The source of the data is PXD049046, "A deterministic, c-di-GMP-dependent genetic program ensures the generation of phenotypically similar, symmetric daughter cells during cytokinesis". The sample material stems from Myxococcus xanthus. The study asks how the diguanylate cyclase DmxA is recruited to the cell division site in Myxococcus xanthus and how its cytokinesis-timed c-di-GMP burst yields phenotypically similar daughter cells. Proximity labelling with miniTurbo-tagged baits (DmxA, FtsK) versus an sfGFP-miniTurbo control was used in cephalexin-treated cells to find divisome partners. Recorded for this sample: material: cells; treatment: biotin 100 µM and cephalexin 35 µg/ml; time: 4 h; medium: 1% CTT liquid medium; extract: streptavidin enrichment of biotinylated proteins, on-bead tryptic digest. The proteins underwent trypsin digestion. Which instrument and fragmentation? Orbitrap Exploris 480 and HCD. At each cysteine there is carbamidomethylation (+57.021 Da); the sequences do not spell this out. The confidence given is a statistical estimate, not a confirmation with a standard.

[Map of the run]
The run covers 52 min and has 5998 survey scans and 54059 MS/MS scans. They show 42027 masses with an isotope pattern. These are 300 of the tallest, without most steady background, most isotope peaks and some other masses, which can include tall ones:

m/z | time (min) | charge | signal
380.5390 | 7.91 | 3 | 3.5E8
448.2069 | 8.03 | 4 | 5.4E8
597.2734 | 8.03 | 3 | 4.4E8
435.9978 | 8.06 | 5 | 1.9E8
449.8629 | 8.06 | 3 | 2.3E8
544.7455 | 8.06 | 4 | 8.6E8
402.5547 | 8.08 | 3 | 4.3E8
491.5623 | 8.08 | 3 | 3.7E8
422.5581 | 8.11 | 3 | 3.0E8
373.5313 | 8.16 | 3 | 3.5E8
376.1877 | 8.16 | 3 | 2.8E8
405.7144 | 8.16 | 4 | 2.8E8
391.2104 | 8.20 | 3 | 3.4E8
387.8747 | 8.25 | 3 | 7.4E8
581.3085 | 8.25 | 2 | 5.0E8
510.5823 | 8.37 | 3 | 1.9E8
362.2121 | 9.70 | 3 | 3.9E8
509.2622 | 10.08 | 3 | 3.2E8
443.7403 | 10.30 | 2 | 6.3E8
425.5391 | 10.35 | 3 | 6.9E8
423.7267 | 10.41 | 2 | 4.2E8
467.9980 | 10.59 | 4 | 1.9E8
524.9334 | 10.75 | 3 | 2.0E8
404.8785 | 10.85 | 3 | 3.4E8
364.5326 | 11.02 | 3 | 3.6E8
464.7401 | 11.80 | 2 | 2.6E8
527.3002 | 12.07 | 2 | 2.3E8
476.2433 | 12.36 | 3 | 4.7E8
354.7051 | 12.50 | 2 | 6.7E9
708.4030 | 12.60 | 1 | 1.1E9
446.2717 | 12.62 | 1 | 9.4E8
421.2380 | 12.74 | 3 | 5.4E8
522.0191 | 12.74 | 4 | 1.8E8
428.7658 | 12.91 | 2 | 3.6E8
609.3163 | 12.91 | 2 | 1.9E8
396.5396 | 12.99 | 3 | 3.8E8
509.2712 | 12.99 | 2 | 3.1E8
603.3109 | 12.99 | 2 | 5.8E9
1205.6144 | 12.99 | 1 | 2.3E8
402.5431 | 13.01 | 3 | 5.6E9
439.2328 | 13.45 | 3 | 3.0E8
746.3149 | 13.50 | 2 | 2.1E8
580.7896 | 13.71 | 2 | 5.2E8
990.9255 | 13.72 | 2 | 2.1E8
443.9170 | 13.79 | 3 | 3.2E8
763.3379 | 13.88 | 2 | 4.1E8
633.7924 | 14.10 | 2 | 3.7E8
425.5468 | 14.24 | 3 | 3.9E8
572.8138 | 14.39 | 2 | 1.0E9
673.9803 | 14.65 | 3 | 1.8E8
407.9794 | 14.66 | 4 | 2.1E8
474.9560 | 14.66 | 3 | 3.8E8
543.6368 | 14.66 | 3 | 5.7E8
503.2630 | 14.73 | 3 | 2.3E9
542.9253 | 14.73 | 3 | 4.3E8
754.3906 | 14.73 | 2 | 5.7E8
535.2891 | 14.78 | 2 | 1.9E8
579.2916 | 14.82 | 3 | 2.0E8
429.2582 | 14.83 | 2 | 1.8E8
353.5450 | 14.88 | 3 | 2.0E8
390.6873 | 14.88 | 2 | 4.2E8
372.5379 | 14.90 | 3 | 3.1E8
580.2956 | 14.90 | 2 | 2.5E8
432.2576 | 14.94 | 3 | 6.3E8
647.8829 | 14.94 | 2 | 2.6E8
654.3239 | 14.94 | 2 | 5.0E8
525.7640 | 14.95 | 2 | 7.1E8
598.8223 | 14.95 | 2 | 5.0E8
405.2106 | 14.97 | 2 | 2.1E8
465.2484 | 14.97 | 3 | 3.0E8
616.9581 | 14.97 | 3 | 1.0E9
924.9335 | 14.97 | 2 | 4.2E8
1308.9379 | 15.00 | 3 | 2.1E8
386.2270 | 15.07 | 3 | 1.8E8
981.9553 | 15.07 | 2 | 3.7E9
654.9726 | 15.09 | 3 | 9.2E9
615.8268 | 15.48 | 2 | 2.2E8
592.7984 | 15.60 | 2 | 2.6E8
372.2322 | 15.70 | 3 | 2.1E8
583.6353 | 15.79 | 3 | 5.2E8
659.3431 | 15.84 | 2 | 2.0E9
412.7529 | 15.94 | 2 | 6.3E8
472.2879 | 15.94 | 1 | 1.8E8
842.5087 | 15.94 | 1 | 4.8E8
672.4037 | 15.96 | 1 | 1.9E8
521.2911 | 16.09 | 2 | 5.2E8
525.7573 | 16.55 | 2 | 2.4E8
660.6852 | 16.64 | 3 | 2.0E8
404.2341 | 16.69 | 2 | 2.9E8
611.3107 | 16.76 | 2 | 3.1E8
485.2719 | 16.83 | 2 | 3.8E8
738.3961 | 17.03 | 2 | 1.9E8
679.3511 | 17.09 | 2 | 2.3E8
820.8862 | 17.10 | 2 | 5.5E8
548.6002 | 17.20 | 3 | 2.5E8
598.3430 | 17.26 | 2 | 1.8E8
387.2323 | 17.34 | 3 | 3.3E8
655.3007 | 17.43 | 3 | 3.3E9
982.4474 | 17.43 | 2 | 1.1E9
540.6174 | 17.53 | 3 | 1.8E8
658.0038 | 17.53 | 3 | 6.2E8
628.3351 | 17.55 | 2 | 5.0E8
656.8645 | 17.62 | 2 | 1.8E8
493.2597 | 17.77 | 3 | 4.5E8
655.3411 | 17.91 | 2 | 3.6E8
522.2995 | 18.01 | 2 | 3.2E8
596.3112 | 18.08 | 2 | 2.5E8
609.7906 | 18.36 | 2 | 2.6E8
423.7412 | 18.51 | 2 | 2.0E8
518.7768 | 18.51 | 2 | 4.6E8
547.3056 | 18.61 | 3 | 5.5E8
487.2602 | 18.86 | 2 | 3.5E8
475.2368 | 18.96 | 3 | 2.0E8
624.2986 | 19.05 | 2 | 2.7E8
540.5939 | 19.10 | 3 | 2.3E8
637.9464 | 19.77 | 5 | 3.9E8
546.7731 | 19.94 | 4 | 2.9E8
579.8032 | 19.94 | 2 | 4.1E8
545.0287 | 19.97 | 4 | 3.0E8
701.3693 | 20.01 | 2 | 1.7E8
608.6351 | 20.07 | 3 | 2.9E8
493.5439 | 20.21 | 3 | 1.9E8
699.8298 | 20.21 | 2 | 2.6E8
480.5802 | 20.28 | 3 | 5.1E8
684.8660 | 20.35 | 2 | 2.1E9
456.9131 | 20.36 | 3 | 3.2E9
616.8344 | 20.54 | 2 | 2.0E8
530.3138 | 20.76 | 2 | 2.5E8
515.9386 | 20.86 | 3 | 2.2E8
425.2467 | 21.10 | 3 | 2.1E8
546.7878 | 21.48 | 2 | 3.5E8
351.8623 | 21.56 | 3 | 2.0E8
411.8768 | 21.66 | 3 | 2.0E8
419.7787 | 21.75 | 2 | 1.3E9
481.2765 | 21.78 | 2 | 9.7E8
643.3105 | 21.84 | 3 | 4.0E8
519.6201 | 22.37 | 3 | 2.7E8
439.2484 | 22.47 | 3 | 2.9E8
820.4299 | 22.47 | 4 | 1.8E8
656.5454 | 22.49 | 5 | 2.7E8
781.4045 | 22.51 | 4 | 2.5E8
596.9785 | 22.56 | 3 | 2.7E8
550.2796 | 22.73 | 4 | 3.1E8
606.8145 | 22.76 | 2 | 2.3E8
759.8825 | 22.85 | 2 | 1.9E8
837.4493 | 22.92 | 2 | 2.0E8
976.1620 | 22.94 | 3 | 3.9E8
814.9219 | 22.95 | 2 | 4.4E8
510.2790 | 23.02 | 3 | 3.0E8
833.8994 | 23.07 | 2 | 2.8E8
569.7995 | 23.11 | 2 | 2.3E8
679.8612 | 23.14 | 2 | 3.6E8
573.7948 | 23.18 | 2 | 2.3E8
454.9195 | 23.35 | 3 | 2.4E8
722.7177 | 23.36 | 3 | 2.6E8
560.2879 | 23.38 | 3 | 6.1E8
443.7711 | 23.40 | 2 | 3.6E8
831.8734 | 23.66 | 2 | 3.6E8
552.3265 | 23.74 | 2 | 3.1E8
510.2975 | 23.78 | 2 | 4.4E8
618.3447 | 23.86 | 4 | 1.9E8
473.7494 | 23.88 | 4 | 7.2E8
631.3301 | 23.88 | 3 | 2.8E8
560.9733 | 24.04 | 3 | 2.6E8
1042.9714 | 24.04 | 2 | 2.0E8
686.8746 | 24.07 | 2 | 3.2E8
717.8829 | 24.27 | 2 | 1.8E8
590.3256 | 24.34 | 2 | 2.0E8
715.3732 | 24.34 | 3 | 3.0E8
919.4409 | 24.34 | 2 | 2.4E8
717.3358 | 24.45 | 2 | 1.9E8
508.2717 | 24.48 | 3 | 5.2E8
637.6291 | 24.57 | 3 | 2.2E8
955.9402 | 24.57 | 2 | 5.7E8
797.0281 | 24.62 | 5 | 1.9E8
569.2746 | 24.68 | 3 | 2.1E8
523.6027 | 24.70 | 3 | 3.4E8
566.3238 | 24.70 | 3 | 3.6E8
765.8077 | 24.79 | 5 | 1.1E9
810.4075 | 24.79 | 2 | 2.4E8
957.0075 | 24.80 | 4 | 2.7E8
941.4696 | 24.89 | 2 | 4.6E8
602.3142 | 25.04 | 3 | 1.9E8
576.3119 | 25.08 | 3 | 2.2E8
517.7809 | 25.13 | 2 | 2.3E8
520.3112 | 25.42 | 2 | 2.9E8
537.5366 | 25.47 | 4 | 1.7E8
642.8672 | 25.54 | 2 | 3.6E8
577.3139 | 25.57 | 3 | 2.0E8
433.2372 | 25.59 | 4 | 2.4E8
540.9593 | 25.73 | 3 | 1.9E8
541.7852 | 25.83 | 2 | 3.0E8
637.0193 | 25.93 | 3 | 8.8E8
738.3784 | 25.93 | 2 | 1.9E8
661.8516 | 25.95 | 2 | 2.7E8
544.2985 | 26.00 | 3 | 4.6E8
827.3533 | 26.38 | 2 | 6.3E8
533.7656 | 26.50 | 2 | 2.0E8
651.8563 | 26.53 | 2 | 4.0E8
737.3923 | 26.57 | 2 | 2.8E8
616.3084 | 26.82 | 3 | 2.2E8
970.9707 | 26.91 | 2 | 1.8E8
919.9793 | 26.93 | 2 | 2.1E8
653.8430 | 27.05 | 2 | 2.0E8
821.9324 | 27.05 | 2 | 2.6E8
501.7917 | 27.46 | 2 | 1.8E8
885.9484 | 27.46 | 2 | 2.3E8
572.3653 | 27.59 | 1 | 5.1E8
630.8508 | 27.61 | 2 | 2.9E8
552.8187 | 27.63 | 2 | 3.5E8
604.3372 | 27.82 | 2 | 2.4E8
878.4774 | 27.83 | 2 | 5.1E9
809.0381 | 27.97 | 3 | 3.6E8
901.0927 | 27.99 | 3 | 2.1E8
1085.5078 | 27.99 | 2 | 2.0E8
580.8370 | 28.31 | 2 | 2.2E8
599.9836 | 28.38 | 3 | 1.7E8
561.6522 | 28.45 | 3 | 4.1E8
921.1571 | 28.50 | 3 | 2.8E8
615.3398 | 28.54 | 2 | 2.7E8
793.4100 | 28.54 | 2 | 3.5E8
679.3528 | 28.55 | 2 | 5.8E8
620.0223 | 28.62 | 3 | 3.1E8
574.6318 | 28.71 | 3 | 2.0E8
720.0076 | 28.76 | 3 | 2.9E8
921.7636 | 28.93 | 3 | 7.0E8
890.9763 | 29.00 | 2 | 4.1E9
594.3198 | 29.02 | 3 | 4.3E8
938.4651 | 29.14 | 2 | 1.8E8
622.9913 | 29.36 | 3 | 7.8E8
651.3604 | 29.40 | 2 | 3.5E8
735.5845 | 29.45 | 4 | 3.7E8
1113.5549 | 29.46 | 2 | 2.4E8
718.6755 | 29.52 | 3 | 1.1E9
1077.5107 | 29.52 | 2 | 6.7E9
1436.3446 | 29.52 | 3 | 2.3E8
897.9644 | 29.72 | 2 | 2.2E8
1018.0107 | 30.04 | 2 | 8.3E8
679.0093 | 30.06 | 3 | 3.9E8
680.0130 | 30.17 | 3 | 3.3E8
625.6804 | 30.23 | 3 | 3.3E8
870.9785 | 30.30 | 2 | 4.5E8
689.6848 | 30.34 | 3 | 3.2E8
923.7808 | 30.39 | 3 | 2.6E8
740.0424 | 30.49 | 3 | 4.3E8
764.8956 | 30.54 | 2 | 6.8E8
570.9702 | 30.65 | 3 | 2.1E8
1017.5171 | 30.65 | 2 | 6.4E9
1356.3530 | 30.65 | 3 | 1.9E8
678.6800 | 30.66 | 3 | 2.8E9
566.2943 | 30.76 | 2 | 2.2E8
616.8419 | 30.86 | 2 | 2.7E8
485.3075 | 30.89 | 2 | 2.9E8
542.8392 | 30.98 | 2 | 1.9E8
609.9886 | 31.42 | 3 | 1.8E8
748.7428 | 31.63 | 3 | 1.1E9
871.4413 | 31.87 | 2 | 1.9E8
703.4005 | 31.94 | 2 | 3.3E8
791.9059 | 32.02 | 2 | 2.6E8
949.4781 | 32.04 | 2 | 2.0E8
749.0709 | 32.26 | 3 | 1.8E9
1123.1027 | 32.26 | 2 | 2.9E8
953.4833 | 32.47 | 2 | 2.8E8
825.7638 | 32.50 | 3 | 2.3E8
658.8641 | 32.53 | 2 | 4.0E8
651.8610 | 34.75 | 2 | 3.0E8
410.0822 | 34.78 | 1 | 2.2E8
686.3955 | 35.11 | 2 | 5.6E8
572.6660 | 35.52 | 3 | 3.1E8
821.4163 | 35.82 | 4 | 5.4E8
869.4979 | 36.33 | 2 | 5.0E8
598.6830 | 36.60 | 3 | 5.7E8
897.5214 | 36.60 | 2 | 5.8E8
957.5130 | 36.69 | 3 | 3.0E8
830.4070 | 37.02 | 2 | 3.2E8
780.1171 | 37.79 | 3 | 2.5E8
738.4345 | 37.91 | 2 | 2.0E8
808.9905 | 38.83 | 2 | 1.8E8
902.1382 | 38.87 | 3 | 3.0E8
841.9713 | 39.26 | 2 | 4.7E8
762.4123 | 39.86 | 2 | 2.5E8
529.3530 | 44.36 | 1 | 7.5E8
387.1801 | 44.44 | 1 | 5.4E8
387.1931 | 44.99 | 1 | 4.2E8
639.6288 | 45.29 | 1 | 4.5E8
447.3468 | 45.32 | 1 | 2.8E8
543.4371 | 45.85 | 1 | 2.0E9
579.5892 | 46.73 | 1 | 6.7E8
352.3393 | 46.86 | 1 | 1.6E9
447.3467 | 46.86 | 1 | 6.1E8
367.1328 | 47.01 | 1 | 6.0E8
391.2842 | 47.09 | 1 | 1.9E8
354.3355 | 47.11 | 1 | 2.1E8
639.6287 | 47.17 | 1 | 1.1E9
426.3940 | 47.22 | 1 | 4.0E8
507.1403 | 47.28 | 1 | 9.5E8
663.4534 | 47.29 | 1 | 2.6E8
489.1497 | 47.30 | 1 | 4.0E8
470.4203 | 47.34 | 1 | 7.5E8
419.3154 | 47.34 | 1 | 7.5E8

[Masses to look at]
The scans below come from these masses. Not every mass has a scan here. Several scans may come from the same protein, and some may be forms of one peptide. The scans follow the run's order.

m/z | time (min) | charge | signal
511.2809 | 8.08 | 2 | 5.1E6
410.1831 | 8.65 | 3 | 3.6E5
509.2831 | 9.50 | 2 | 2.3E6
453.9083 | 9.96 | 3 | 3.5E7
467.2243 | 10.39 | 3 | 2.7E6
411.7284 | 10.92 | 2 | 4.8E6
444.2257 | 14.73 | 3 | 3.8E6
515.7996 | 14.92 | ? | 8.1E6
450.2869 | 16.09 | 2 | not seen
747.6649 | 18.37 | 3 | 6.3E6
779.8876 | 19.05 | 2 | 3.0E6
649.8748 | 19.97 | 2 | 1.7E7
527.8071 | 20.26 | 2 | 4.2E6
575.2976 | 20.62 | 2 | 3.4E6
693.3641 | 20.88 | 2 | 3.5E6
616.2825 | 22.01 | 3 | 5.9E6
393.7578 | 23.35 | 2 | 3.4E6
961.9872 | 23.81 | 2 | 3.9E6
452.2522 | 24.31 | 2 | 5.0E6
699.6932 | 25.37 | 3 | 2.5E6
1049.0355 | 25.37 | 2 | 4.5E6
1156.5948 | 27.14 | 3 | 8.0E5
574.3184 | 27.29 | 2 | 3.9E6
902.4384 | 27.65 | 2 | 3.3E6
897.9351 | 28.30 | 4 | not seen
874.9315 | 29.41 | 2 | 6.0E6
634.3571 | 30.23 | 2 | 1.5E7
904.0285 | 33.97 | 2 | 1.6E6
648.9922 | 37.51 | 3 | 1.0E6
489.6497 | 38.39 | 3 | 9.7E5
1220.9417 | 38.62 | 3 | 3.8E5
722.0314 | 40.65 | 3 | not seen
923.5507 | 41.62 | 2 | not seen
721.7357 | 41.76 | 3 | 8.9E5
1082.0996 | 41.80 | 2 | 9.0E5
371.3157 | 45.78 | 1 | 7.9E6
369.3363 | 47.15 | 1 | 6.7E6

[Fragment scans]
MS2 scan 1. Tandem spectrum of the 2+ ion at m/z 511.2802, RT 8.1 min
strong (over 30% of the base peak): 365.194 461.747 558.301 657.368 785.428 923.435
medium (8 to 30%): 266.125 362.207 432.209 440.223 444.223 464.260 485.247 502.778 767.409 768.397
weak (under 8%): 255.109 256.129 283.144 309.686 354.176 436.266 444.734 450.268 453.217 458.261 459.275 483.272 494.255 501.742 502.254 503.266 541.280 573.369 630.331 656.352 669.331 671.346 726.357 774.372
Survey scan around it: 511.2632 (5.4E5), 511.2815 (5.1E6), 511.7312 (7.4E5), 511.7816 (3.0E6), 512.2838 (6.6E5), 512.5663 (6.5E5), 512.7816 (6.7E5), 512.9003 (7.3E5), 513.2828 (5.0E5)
Leading candidate: VHQVPQASR
Confidence: very high
Next best: none
Protein: DNA gyrase subunit A (gyrA, Q1DE91)
Fragment assignments: internal HQ 266.125; b3 365.194; a4 436.266; y4-NH3 444.223; y8 2+ 461.747; b4 464.260; y5 558.301; y6 657.368; y7-NH3 768.397; y7 785.428

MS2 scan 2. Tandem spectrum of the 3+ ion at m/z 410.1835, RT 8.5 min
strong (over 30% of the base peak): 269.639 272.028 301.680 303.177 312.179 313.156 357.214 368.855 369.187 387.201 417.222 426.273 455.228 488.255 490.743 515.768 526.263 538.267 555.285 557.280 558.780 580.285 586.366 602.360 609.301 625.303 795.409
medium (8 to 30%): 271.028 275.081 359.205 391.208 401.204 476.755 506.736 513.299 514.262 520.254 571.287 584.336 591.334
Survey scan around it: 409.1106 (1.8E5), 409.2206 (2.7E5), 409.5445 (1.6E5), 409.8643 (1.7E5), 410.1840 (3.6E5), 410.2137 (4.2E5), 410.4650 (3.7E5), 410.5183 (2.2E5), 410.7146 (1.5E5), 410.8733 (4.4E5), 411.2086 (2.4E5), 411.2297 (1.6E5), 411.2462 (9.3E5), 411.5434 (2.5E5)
Leading candidate: DTGCGISPEHR
Confidence: very high
Next best: none
Protein: histidine kinase (BHS09_04775, A0AAE6KQL8)
Fragment assignments: y4 2+ 269.639; internal GCG 275.081; y2 312.179; y5 2+ 313.156; y9 2+ 506.736; y4-H2O 520.254; y4 538.267; y5 625.303; y7 795.409

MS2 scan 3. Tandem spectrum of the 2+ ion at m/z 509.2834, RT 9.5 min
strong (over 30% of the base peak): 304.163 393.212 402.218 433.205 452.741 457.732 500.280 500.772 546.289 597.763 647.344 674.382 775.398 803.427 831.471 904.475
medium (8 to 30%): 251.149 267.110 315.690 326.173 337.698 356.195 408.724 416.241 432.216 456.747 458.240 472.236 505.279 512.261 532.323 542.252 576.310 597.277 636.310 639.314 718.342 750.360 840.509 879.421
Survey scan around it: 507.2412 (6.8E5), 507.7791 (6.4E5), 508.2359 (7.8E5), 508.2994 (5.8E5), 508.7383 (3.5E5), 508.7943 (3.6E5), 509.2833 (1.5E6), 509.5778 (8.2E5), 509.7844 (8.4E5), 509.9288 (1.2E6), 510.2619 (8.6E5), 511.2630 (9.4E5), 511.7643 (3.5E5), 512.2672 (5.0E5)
Leading candidate: LTEKIEER
Confidence: very high
Next best: none
Protein: Nucleoid-associated protein MXAN_1931 (MXAN_1931, Q1DAZ8)
Fragment assignments: y2 304.163; b3-H2O 326.173; y5 2+ 337.698; y6-H2O 2+ 393.212; y6 2+ 402.218; y3 433.205; y7 2+ 452.741; precursor-H2O 2+ 500.280; precursor-NH3 2+ 500.772; y4 546.289; y5 674.382; y6 803.427; y7 904.475

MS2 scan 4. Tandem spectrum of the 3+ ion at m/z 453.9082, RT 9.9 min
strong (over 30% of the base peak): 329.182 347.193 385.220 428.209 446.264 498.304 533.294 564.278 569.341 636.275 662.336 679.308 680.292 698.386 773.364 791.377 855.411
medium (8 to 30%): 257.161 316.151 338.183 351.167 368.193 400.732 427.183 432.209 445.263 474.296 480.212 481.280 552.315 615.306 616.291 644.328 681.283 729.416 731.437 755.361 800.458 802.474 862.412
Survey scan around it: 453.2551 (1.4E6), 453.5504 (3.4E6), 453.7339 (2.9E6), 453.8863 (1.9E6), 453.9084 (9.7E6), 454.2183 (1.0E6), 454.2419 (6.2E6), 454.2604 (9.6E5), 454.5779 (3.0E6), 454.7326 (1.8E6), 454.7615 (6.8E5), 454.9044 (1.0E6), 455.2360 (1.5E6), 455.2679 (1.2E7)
Leading candidate: KQQLAEESVEAK
Confidence: very high
Next best: none
Protein: Nucleoid-associated protein MXAN_1931 (MXAN_1931, Q1DAZ8)
Fragment assignments: b2 257.161; internal ESV 316.151; y3-H2O 329.182; y3 347.193; b3-NH3 368.193; b3 385.220; y4 446.264; b4-NH3 481.280; b4 498.304; y5 533.294; b5-NH3 552.315; b5 569.341; y6-H2O 644.328; y6 662.336; b6 698.386; y7-H2O 773.364; y7 791.377; y8 862.412

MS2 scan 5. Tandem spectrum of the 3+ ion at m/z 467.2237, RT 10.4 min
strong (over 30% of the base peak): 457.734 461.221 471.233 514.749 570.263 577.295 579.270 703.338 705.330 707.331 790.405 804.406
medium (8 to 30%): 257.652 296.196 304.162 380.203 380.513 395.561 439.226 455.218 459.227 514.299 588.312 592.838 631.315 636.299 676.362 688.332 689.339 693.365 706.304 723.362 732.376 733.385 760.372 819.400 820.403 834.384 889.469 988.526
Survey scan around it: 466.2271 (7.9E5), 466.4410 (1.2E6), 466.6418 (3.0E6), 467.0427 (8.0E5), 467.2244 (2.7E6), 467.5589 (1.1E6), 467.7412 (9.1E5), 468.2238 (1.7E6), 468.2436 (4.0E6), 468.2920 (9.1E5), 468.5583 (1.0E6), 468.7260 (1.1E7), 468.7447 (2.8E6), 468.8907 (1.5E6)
Leading candidate: EIESHVEHTYR
Confidence: very high
Next best: none
Protein: GAF domain protein (MXAN_6298, Q1CYV0)
Fragment assignments: y3 439.226; precursor-H2O 3+ 461.221; y7 2+ 471.233; y8 2+ 514.749; y9-H2O 2+ 570.263; y9 2+ 579.270; y5 705.330; y6 804.406

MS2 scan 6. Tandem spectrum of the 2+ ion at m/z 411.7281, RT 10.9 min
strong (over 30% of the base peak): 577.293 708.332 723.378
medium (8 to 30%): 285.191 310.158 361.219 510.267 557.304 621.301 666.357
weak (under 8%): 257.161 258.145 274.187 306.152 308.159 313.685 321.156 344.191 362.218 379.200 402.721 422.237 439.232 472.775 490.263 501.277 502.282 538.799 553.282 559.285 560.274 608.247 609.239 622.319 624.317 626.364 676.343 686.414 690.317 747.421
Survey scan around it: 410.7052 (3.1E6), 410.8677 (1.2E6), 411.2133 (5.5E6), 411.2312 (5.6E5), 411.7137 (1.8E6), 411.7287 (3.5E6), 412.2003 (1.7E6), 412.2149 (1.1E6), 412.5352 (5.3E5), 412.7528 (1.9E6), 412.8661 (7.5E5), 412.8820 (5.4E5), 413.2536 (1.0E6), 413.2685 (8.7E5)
Leading candidate: VTYNVAR
Confidence: moderate
Next best: none
Protein: GDP-mannose 4,6-dehydratase (gmd, A0A4Y6CHP8), if the peptide is right
Fragment assignments: precursor-H2O 2+ 402.721; b5-H2O 559.285; b5-NH3 560.274; b5 577.293; y5 622.319; y6 723.378

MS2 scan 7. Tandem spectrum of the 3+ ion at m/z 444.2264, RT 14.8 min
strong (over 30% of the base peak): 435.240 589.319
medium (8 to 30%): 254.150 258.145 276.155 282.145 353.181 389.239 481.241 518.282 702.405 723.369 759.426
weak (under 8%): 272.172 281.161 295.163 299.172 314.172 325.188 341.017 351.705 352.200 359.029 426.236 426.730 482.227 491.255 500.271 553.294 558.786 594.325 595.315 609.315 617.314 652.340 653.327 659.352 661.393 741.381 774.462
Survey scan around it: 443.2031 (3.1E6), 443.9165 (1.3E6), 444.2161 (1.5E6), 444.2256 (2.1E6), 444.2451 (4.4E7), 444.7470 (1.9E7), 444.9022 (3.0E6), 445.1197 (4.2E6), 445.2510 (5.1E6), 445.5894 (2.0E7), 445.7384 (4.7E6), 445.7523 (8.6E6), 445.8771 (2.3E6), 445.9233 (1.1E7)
Leading candidate: AYGHHITVNYR
Confidence: low
Next best: none
Protein: GDP-mannose 4,6-dehydratase (gmd, A0A4Y6CHP8), if the peptide is right
Fragment assignments: y4 2+ 276.155; y5 652.340
Probably co-isolated: QGLAELEK (2+, m/z 444.24): b3 299.172; y3 389.239; y4 518.282; y5 589.319; y6 702.405; b7 741.381; y7 759.426

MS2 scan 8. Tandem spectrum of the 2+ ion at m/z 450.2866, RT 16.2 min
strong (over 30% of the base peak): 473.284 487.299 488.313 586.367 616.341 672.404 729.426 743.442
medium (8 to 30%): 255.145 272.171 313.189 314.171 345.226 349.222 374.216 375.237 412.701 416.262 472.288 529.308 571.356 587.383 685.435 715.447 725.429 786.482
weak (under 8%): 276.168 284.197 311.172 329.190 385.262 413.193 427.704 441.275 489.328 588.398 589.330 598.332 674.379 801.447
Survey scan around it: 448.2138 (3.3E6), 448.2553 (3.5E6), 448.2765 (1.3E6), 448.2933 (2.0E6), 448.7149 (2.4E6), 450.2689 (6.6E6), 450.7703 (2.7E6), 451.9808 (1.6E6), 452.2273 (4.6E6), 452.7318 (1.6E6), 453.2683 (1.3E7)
Leading candidate: LAQVLVTR
Confidence: very high
Next best: none
Protein: DNA gyrase subunit A (gyrA, Q1DE91)
Fragment assignments: y2 276.168; b3 313.189; y6-H2O 2+ 349.222; y3 375.237; precursor-H2O 2+ 441.275; y4 488.313; y5 587.383; y6 715.447; y7 786.482
Probably co-isolated: AVLEAAGIR (2+, m/z 450.27): b3 284.197; y3 345.226; y4 416.262; y5 487.299; y6 616.341; y7 729.426

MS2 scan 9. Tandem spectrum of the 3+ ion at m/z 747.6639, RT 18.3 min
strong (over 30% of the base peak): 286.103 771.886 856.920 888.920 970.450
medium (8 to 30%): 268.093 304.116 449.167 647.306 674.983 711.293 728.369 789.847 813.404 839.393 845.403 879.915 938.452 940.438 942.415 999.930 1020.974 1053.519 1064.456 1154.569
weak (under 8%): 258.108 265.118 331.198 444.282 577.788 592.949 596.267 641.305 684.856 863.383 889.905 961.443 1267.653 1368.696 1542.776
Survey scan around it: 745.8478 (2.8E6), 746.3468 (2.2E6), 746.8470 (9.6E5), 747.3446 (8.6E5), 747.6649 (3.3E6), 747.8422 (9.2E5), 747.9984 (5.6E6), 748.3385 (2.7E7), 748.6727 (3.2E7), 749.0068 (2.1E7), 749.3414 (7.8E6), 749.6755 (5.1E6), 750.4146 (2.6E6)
Leading candidate: IEDGTFGVCERCEEDISPK
Confidence: high
Next best: none
Protein: Conjugal transfer protein TraR (HNV28_30380, A0A4Y6C8V3)
Fragment assignments: y3 331.198; y4 444.282; y13 2+ 789.847; y14 2+ 863.383; y16 2+ 942.415; y17 2+ 999.930; y18 2+ 1064.456

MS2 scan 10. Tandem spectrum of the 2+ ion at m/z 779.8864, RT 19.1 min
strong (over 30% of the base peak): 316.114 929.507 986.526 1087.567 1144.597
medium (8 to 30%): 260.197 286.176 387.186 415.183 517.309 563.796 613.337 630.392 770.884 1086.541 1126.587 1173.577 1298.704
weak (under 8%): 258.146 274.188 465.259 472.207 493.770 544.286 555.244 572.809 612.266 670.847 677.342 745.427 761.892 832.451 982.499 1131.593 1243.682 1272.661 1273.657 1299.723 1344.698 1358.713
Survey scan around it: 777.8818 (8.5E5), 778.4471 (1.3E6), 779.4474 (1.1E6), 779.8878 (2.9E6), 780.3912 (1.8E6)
Leading candidate: AEDVGTGPSDLGSVVR
Confidence: very high
Next best: none
Protein: histidine kinase (BHS09_04775, A0AAE6KQL8)
Fragment assignments: internal VGT 258.146; y2 274.188; internal SVV 286.176; b3 316.114; a4 387.186; b4 415.183; y9 2+ 465.259; b5 472.207; y10 2+ 493.770; y5 517.309; y11 2+ 544.286; b6-H2O 555.244; y12-H2O 2+ 563.796; y12 2+ 572.809; b7-H2O 612.266; y13-H2O 2+ 613.337; y6 630.392; y14-H2O 2+ 670.847; y7 745.427; precursor-H2O 2+ 770.884; y8 832.451; y9 929.507; y10 986.526; y11 1087.567; y12-H2O 1126.587; y12 1144.597; y13 1243.682; y14 1358.713

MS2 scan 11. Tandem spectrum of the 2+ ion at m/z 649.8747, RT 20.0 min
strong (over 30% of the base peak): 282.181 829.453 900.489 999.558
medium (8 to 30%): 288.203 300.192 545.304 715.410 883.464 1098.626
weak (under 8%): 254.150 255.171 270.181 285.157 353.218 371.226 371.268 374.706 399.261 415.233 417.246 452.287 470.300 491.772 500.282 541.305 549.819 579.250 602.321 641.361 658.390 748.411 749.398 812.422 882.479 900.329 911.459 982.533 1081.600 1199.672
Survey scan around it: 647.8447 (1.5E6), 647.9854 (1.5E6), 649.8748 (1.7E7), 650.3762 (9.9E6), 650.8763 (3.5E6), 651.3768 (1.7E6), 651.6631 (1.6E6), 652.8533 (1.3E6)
Leading candidate: VTVVANGIQEIR
Confidence: very high
Next best: none
Protein: Nucleoid-associated protein MXAN_1931 (MXAN_1931, Q1DAZ8)
Fragment assignments: internal VVA 270.181; b3-H2O 282.181; internal VAN 285.157; y2 288.203; b3 300.192; internal TVVA 371.226; a4 371.268; b4 399.261; y7 2+ 415.233; y3 417.246; b5-H2O 452.287; b5 470.300; y9-NH3 2+ 491.772; y9 2+ 500.282; y10-NH3 2+ 541.305; y4 545.304; y10 2+ 549.819; b7 641.361; y5 658.390; y6 715.410; y7-NH3 812.422; y7 829.453; y8-H2O 882.479; y8-NH3 883.464; y8 900.489; y9-NH3 982.533; y9 999.558; y10-NH3 1081.600; y10 1098.626; y11 1199.672

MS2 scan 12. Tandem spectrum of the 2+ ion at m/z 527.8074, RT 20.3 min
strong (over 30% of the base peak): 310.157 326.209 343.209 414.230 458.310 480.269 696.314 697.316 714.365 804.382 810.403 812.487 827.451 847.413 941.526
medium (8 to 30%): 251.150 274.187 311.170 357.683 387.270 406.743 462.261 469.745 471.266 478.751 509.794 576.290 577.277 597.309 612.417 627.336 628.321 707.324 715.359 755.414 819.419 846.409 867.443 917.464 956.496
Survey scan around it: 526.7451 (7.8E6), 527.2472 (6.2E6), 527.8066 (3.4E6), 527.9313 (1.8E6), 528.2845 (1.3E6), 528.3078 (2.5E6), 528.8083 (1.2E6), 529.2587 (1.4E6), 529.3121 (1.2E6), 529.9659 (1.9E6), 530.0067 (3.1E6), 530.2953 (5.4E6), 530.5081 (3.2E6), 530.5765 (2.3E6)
Leading candidate: IEK[+226.0776]ALVR
Confidence: high
Next best: none
Protein: Conjugal transfer protein TraR (HNV28_30380, A0A4Y6C8V3)
Fragment assignments: y2 274.187; y3 387.270; y5 2+ 406.743; y4 458.310; y6-H2O 2+ 462.261; y6 2+ 471.266; b3 597.309; y5 812.487; y6 941.526

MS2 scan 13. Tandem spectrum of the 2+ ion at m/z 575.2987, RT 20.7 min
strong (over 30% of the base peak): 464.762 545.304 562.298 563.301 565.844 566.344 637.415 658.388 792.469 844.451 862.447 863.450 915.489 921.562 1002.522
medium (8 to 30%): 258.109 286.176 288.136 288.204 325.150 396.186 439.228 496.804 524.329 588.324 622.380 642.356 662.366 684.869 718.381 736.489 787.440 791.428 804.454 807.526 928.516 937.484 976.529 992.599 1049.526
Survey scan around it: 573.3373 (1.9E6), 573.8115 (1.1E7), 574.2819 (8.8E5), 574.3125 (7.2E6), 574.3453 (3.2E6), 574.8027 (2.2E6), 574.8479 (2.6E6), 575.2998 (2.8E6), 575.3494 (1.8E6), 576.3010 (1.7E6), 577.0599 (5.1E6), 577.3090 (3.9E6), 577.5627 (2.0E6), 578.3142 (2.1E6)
Leading candidate: FSAGEIQELR
Confidence: very high
Next best: none
Protein: GAF domain protein (MXAN_6298, Q1CYV0)
Fragment assignments: internal AGE 258.109; b3-H2O 288.136; y2 288.204; y4 545.304; y5 658.388; y7 844.451; y8 915.489; y9 1002.522

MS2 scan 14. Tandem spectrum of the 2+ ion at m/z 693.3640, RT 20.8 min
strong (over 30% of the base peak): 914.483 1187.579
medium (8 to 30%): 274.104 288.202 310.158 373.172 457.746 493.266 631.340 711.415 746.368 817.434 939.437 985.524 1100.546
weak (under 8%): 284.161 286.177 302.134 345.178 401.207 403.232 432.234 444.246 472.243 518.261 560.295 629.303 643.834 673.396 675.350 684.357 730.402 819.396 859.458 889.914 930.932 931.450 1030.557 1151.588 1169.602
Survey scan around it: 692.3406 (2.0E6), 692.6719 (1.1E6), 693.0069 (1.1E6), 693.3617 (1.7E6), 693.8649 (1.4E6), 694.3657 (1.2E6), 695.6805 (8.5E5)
Leading candidate: VVSDAPSGLQAWR
Confidence: very high
Next best: none
Protein: STAS/SEC14 domain-containing protein (BHS09_31915, A0A4Y6AUX4)
Fragment assignments: internal SDA 274.104; b3 286.177; internal VSD 302.134; internal VSDA 373.172; b4 401.207; y3 432.234; a5 444.246; y8 2+ 457.746; b5 472.243; y9 2+ 493.266; y4 560.295; y12 2+ 643.834; precursor-H2O 2+ 684.357; y6 730.402; y7 817.434; y8 914.483; y9 985.524; y10 1100.546; y11 1187.579
Probably co-isolated: VVVTKCDENGNIDLDDLR (3+, m/z 692.34): y2 288.202; y3 403.232; y4 518.261; y5 631.340; y6 746.368; y7 859.458

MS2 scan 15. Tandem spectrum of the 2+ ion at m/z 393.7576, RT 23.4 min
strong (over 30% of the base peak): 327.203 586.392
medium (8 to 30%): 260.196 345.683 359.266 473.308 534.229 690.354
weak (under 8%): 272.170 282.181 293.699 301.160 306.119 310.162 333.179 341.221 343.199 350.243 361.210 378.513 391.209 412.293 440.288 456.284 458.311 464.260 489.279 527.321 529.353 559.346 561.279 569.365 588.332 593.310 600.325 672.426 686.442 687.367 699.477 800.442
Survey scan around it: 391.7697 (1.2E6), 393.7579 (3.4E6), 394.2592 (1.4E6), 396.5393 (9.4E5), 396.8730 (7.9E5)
Leading candidate: SLLNVIK
Confidence: very high
Next best: none
Protein: DNA gyrase subunit A (gyrA, Q1DE91)
Fragment assignments: y2 260.196; y5 2+ 293.699; internal LNV 327.203; internal LLN 341.221; y6 2+ 350.243; y3 359.266; internal LLNV 440.288; y4-NH3 456.284; y4 473.308; b5 527.321; y5-NH3 569.365; y5 586.392; y6 699.477

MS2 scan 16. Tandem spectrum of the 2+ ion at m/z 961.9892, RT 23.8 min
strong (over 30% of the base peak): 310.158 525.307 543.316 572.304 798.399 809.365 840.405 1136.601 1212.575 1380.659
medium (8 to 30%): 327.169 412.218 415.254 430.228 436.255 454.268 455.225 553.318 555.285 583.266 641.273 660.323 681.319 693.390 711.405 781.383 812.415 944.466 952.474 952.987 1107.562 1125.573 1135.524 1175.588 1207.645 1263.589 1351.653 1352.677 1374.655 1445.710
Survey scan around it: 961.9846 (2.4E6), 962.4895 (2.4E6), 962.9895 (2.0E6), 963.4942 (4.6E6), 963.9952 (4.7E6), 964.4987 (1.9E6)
Leading candidate: SLLTGAPAPTSEPEPTGAQV
Confidence: high
Next best: none
Protein: Transporter (MXAN_6785, Q1CXH1)
Fragment assignments: internal TGAP 327.169; b4 415.254; b5-H2O 454.268; internal PTGAQ 455.225; b6-H2O 525.307; b6 543.316; y6-NH3 555.285; y6 572.304; internal PTSEPE 641.273; b8-H2O 693.390; b8 711.405; y8-NH3 781.383; y8 798.399; precursor-H2O 2+ 952.987; b12-H2O 1107.562; b12 1125.573; y12 1212.575; b14 1351.653; y14 1380.659

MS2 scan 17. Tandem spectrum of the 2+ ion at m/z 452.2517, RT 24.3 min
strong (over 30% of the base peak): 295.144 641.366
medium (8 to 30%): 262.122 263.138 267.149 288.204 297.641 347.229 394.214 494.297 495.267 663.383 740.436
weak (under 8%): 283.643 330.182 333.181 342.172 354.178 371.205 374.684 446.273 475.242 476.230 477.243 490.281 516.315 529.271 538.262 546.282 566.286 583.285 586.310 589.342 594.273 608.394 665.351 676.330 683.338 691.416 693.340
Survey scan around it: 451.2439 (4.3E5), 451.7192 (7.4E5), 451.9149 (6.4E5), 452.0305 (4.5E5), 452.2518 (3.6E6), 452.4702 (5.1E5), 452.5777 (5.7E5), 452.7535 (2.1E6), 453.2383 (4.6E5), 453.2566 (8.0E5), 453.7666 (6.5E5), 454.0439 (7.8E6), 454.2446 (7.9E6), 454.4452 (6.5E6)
Leading candidate: YVFFVTK
Confidence: very high
Next best: none
Protein: DNA gyrase subunit A (gyrA, Q1DE91)
Fragment assignments: b2 263.138; internal FF-CO 267.149; internal FF 295.144; y3 347.229; internal VFF 394.214; y4 494.297; y5 641.366; y6 740.436

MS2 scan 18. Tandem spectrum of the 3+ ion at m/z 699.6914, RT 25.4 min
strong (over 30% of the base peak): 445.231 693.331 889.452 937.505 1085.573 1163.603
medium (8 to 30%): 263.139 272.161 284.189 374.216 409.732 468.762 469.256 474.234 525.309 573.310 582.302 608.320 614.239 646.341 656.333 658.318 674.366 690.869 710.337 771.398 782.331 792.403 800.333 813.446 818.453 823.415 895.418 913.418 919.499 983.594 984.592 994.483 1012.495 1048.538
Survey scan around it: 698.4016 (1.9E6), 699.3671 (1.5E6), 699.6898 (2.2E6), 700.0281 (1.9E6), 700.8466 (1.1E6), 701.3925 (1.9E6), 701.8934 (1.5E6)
Leading candidate: VLPQSEGDSVPVPVGFDAQR
Confidence: high
Next best: none
Protein: DUF2760 domain-containing protein (MXAN_5321, Q1D1K2)
Fragment assignments: y3 374.216; y8 2+ 445.231; b5 525.309; internal PQSEGD 614.239; y6 693.331; y7 792.403; y8 889.452; b9-H2O 895.418; b9 913.418; b10-H2O 994.483; b10 1012.495; y10 1085.573

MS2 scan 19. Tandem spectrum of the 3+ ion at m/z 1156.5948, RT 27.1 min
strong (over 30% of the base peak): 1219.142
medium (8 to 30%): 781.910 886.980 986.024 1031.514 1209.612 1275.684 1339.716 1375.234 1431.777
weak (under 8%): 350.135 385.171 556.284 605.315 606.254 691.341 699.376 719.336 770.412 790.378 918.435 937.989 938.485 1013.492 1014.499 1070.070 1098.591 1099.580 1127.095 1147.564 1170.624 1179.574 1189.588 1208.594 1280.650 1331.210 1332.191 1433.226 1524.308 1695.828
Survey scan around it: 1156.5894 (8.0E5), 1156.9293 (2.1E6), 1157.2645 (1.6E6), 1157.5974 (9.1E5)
Leading candidate: none found

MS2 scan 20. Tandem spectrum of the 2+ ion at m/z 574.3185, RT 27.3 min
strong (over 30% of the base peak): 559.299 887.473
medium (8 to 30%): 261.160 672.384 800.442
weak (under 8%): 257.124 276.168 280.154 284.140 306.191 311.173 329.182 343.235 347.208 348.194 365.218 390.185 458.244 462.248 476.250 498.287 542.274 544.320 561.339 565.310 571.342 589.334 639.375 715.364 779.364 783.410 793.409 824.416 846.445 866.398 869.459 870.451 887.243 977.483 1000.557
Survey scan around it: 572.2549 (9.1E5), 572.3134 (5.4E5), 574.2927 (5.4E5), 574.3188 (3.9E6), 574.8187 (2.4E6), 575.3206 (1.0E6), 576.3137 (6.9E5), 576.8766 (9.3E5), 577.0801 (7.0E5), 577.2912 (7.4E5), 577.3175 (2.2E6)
Leading candidate: FLSQIPWTR
Confidence: very high
Next best: none
Protein: GAF domain protein (MXAN_6298, Q1CYV0)
Fragment assignments: b2 261.160; y2 276.168; y4 2+ 280.154; internal PW 284.140; internal LSQ-H2O 311.173; internal LSQ 329.182; b3 348.194; b4-H2O 458.244; y3 462.248; b4 476.250; y4-NH3 542.274; y4 559.299; a5 561.339; precursor-H2O 2+ 565.310; b5 589.334; y5 672.384; y6-NH3 783.410; y6 800.442; y7-H2O 869.459; y7-NH3 870.451; y7 887.473; y8 1000.557

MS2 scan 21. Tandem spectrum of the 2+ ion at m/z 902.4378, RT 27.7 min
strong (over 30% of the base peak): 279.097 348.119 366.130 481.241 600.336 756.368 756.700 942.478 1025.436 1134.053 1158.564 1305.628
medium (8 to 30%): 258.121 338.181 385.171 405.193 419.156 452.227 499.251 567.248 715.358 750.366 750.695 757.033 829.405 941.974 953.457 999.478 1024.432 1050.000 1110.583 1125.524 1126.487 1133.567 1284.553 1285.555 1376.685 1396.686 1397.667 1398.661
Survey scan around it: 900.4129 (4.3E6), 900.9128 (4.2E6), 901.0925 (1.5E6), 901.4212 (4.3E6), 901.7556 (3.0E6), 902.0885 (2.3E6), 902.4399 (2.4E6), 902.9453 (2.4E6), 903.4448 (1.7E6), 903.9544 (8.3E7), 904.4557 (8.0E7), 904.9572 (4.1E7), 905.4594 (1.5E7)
Leading candidate: EIANAFSELNDPLDQK
Confidence: high
Next best: none
Protein: Lysine--tRNA ligase (lysS, A0AAE6G2Y2)
Fragment assignments: b5-H2O 481.241; b5 499.251; y5 600.336; y6 715.358; y7 829.405; y8 942.478; y10 1158.564; y11 1305.628; y12 1376.685; b13-H2O 1396.686; b13-NH3 1397.667; b13-NH3 M+1 1398.661

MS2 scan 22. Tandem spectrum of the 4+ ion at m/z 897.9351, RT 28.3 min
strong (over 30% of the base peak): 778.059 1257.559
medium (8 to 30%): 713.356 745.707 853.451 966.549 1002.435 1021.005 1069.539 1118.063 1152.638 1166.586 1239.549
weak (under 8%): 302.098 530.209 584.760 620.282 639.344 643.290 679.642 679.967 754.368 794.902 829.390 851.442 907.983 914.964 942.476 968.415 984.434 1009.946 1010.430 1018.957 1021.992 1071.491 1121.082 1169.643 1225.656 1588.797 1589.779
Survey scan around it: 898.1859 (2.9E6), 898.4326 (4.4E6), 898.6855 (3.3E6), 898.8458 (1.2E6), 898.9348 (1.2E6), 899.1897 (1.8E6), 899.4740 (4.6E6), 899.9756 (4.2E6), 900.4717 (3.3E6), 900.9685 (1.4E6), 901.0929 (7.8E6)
Leading candidate: ADDTTDKPASPSAPPPPDSAGELIPVNIEDEMRR
Confidence: low
Next best: none
Protein: DNA gyrase subunit A (gyrA, Q1DE91), if the peptide is right
Fragment assignments: b3 302.098; b12-H2O 2+ 584.760; b13-H2O 2+ 620.282; y19 3+ 713.356; y20 3+ 745.707; y21 3+ 778.059; y16 2+ 914.964; b10-H2O 984.434; b10 1002.435; y18 2+ 1021.005; y19 2+ 1069.539; y20 2+ 1118.063; y21 2+ 1166.586; b13-H2O 1239.549; b13 1257.559

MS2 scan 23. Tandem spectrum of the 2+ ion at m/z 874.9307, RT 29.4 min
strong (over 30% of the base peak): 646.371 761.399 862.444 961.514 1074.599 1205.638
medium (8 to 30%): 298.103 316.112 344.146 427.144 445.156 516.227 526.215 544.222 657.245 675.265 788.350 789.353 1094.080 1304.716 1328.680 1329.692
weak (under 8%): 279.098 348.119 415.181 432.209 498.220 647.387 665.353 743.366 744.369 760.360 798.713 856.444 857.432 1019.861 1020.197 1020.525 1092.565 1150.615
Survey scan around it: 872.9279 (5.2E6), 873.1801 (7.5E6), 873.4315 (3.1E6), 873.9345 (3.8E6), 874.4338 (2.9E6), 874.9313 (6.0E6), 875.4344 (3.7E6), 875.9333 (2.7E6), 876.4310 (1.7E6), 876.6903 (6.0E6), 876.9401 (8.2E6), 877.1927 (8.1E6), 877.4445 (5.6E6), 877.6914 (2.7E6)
Leading candidate: EADEVMLVTN[+0.9840]GGMLIR
Confidence: very high
Next best: none
Protein: DNA gyrase subunit A (gyrA, Q1DE91)
Fragment assignments: b3-H2O 298.103; b3 316.112; internal DEV 344.146; internal ADEV 415.181; b4-H2O 427.144; b4 445.156; a5 516.227; b5-H2O 526.215; b5 544.222; y6 646.371; b6 675.265; y7-NH3 744.369; a7 760.360; y7 761.399; b7 788.350; y8 862.444; y9 961.514; y10 1074.599; y11 1205.638; y12 1304.716

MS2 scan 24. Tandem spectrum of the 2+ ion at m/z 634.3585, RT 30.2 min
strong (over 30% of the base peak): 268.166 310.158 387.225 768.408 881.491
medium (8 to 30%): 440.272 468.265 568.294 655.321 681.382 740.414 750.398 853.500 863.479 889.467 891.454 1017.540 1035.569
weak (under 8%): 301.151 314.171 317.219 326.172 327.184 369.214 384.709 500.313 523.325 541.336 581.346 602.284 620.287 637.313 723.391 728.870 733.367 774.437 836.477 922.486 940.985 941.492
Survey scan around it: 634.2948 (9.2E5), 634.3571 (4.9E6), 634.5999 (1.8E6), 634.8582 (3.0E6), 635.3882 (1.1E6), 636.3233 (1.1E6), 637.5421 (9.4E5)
Leading candidate: ISGGVK[+226.0776]IPGIT
Confidence: low
Next best: none
Protein: Nucleoid-associated protein MXAN_1931 (MXAN_1931, Q1DAZ8), if the peptide is right
Fragment assignments: internal IPG 268.166; internal SGGV 301.151; y4-H2O 369.214; b6 2+ 384.709; y4 387.225; internal K[+226.0776]I-CO 440.272; internal K[+226.0776]I 468.265; y5 500.313; internal GGVK[+226.0776] 568.294; a6 740.414; b6-H2O 750.398; b6 768.408; y6-H2O 836.477; a7 853.500; b7-H2O 863.479; b7 881.491; b9 1035.569

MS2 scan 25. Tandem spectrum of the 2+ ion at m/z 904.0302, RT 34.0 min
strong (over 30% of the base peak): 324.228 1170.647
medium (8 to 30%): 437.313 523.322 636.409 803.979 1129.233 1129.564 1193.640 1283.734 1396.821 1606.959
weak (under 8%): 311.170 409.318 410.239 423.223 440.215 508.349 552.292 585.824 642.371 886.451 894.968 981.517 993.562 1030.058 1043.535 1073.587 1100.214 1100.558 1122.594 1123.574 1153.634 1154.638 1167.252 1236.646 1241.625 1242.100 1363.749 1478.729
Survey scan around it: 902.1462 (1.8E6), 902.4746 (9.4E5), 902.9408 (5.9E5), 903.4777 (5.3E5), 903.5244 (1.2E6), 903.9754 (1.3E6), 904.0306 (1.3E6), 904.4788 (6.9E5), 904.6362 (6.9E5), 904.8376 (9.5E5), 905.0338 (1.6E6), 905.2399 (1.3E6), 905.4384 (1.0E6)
Leading candidate: AQPLLLPGEIQSLSIAR via the M+1 peak
Confidence: high
Next best: none
Protein: GAF domain protein (MXAN_6298, Q1CYV0)
Fragment assignments: internal PLL 324.228; b4 410.239; internal PLLL 437.313; b5 523.322; y11 2+ 585.824; b6 636.409; y12 2+ 642.371; y15 2+ 803.979; y10 1073.587; y11-NH3 1153.634; y11-NH3 M+1 1154.638; y11 1170.647; y12 1283.734; y13 1396.821; y15 1606.959

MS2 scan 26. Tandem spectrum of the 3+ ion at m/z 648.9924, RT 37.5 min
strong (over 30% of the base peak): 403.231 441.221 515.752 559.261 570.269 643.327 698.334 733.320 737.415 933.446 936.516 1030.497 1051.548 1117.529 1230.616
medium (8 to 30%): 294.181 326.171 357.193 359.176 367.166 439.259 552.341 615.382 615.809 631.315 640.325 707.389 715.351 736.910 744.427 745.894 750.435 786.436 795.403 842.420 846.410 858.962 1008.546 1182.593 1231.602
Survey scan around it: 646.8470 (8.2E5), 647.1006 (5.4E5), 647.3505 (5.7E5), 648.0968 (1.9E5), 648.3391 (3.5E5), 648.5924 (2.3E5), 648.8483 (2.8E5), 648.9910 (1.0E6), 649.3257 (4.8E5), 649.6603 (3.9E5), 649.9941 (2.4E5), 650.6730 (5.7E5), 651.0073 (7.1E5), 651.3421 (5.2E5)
Leading candidate: WGLMNILSPSLYEHER
Confidence: very high
Next best: none
Protein: DNA gyrase subunit A (gyrA, Q1DE91)
Fragment assignments: b3 357.193; internal LMN 359.176; y5 2+ 367.166; y3 441.221; y8 2+ 515.752; y9 2+ 559.261; y4 570.269; y10 2+ 615.809; precursor-NH3 3+ 643.327; b6-NH3 698.334; b6 715.351; y5 733.320; y14-H2O 2+ 842.420; y6 846.410; y7 933.446; y8 1030.497; y9 1117.529; y10 1230.616

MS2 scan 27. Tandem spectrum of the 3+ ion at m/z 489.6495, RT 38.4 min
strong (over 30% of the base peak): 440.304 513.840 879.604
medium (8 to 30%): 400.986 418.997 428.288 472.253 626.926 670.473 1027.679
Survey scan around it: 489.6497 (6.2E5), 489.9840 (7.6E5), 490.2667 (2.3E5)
Leading candidate: DVILFPLLKPLAK
Confidence: high
Next best: none
Protein: Lysine--tRNA ligase (lysS, A0AAE6G2Y2)
Fragment assignments: y4 428.288; y8 2+ 440.304; y9 2+ 513.840; y11 2+ 626.926; y8 879.604

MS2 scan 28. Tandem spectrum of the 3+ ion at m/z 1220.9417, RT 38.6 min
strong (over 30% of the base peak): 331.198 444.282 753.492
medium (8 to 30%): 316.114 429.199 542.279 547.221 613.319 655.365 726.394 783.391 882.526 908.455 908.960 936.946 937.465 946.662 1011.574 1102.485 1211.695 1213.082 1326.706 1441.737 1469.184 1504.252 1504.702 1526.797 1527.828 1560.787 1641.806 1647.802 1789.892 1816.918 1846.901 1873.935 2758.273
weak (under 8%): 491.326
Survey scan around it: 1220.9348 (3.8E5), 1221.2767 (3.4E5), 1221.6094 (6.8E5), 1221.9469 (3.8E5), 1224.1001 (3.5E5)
Leading candidate: LAEDLLADIDKETVDFGPNYDDSLEEPLVLPSK
Confidence: high
Next best: none
Protein: DNA gyrase subunit A (gyrA, Q1DE91)
Fragment assignments: internal AED 316.114; y3 331.198; b4 429.199; y4 444.282; b5 542.279; b6 655.365; b7 726.394; y7 753.492; y8 882.526; y16 2+ 908.455; y9 1011.574; y11 1211.695; y12 1326.706; y13 1441.737; b14 1526.797; b15 1641.806

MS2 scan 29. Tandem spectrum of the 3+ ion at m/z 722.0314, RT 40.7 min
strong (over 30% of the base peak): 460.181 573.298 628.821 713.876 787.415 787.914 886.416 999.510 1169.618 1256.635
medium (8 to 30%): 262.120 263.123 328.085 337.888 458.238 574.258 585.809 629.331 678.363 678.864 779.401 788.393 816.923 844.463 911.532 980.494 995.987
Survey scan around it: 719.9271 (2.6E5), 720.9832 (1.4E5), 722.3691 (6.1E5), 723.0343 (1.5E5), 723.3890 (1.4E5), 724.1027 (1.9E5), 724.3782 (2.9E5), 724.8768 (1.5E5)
Leading candidate: ESFNLFAVSGILFNHESPR
Confidence: high
Next best: none
Protein: GDP-mannose 4,6-dehydratase (gmd, A0A4Y6CHP8)
Fragment assignments: internal FN 262.120; b4-H2O 460.181; b5-NH3 574.258; y11 2+ 628.821; y12 2+ 678.363; y12 2+ M+1 678.864; y13 2+ 713.876; y14 2+ 787.415; y14 2+ M+1 787.914; y7 886.416; y8 999.510; y10 1169.618; y11 1256.635

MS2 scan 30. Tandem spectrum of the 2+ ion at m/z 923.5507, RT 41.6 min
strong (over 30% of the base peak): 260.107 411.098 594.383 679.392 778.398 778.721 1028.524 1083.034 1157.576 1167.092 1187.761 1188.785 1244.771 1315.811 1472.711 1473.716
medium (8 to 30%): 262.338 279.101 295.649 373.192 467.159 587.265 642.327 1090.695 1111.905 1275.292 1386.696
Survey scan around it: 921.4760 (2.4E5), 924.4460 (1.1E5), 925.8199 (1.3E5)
Leading candidate: GLFNVAGPPPIPLSVIVR
Confidence: low
Next best: none
Protein: Epimerase (BHS09_07900, A0AAE6FX66), if the peptide is right
Fragment assignments: y11 2+ 594.383; b7-NH3 642.327; y10 1090.695; y11 1187.761; y12 1244.771; y13 1315.811

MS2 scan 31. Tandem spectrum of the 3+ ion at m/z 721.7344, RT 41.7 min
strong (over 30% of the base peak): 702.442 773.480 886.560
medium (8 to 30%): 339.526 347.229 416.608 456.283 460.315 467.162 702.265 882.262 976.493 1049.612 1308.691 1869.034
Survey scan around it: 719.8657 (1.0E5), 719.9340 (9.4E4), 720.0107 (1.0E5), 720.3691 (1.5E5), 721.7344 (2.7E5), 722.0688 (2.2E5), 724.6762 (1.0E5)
Leading candidate: ALITGITGQDGSYLAELLLSK
Confidence: high
Next best: none
Protein: GDP-mannose 4,6-dehydratase (gmd, A0A4Y6CHP8)
Fragment assignments: y3 347.229; b5 456.283; y4 460.315; y6 702.442; y7 773.480; y8 886.560; y9 1049.612; y12 1308.691

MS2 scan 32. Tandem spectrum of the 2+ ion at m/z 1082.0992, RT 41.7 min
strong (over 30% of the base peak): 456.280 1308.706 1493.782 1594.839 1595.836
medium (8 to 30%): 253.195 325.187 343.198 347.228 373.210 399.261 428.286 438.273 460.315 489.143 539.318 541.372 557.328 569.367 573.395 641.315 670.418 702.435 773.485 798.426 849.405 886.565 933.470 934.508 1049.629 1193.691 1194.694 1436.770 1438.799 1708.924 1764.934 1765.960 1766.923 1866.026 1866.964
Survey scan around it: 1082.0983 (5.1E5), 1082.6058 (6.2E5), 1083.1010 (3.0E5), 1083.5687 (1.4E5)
Same neutral mass as scan 31, in a different charge state and at about the same time. Recurring here: that scan's b5, y3, y4, y6, y7, y8, y9 and y12.
Leading candidate: ALITGITGQDGSYLAELLLSK
Confidence: very high
Next best: none
Protein: GDP-mannose 4,6-dehydratase (gmd, A0A4Y6CHP8)
Fragment assignments: y3 347.228; internal TGIT 373.210; b4 399.261; a5 428.286; b5-H2O 438.273; b5 456.280; y4 460.315; a6 541.372; b6 569.367; y5 573.395; b7 670.418; y6 702.435; y7 773.485; y8 886.565; y9 1049.629; y11 1193.691; y11 M+1 1194.694; y12 1308.706; y13 1436.770; y14 1493.782; y15 1594.839; y15 M+1 1595.836; y17 1764.934

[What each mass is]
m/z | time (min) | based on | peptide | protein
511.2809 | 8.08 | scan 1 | VHQVPQASR | gyrA
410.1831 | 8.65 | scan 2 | DTGCGISPEHR | histidine kinase (A0AAE6KQL8)
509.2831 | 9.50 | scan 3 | LTEKIEER | MXAN_1931
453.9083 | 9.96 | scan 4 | KQQLAEESVEAK | MXAN_1931
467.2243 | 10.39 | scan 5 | EIESHVEHTYR | GAF domain protein (Q1CYV0)
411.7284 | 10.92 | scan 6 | VTYNVAR (uncertain) | gmd, if the peptide is right
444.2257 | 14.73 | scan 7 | AYGHHITVNYR (uncertain) | gmd, if the peptide is right
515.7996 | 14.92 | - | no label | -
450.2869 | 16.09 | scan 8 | LAQVLVTR | gyrA
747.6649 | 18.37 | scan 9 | IEDGTFGVCERCEEDISPK | Conjugal transfer protein TraR (A0A4Y6C8V3)
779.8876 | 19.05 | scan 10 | AEDVGTGPSDLGSVVR | histidine kinase (A0AAE6KQL8)
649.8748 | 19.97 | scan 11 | VTVVANGIQEIR | MXAN_1931
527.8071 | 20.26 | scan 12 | IEK[+226.0776]ALVR | Conjugal transfer protein TraR (A0A4Y6C8V3)
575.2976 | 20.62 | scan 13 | FSAGEIQELR | GAF domain protein (Q1CYV0)
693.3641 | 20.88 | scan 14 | VVSDAPSGLQAWR | STAS/SEC14 domain-containing protein (A0A4Y6AUX4)
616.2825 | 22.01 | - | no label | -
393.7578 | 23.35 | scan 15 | SLLNVIK | gyrA
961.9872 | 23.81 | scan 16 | SLLTGAPAPTSEPEPTGAQV | Transporter (Q1CXH1)
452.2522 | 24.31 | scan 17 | YVFFVTK | gyrA
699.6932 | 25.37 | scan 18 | VLPQSEGDSVPVPVGFDAQR | DUF2760 domain-containing protein (Q1D1K2)
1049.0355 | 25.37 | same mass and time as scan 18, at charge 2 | VLPQSEGDSVPVPVGFDAQR | DUF2760 domain-containing protein (Q1D1K2)
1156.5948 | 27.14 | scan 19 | no label | -
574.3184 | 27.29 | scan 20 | FLSQIPWTR | GAF domain protein (Q1CYV0)
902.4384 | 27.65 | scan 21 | EIANAFSELNDPLDQK | lysS
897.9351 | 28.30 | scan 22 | ADDTTDKPASPSAPPPPDSAGELIPVNIEDEMRR (uncertain) | gyrA, if the peptide is right
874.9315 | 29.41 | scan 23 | EADEVMLVTN[+0.9840]GGMLIR | gyrA
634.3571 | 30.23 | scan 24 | ISGGVK[+226.0776]IPGIT (only a guess) | MXAN_1931, if the peptide is right
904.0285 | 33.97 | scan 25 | AQPLLLPGEIQSLSIAR via the M+1 peak | GAF domain protein (Q1CYV0)
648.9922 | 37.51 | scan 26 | WGLMNILSPSLYEHER | gyrA
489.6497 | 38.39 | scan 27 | DVILFPLLKPLAK | lysS
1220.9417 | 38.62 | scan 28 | LAEDLLADIDKETVDFGPNYDDSLEEPLVLPSK | gyrA
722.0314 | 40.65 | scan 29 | ESFNLFAVSGILFNHESPR | gmd
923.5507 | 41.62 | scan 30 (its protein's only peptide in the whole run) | GLFNVAGPPPIPLSVIVR (uncertain) | Epimerase (A0AAE6FX66), if the peptide is right (rests on one peptide)
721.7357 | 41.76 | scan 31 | ALITGITGQDGSYLAELLLSK | gmd
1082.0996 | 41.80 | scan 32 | ALITGITGQDGSYLAELLLSK | gmd
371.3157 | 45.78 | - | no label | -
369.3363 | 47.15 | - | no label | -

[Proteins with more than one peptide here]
- Scans 1, 8, 15, 17, 23, 26 and 28: 7 peptides of DNA gyrase subunit A (gyrA, Q1DE91). These scans cover residues 146-178, 424-439, 528-534, 635-643, 662-669, 676-682 and 822-837 of its 942 residues. Scan 22 may belong here too.
- Scans 2 and 10: 2 peptides of histidine kinase (BHS09_04775, A0AAE6KQL8). These scans cover residues 161-176 and 252-262 of its 333 residues.
- Scans 3, 4 and 11: 3 peptides of Nucleoid-associated protein MXAN_1931 (MXAN_1931, Q1DAZ8). These scans cover residues 16-35 and 41-52 of its 105 residues. Scan 24 may belong here too.
- Scans 5, 13, 20 and 25: 4 peptides of GAF domain protein (MXAN_6298, Q1CYV0). These scans cover residues 231-240, 360-376 and 386-405 of its 500 residues.
- Scans 9 and 12: 2 peptides of Conjugal transfer protein TraR (HNV28_30380, A0A4Y6C8V3). These scans cover residues 69-94 of its 120 residues.
- Scans 21 and 27: 2 peptides of Lysine--tRNA ligase (lysS, A0AAE6G2Y2). These scans cover residues 433-448 and 505-517 of its 517 residues.
- Scans 29, 31 and 32: 2 peptides of GDP-mannose 4,6-dehydratase (gmd, A0A4Y6CHP8). These scans cover residues 6-26 and 165-183 of its 324 residues. Scans 6 and 7 may belong here too.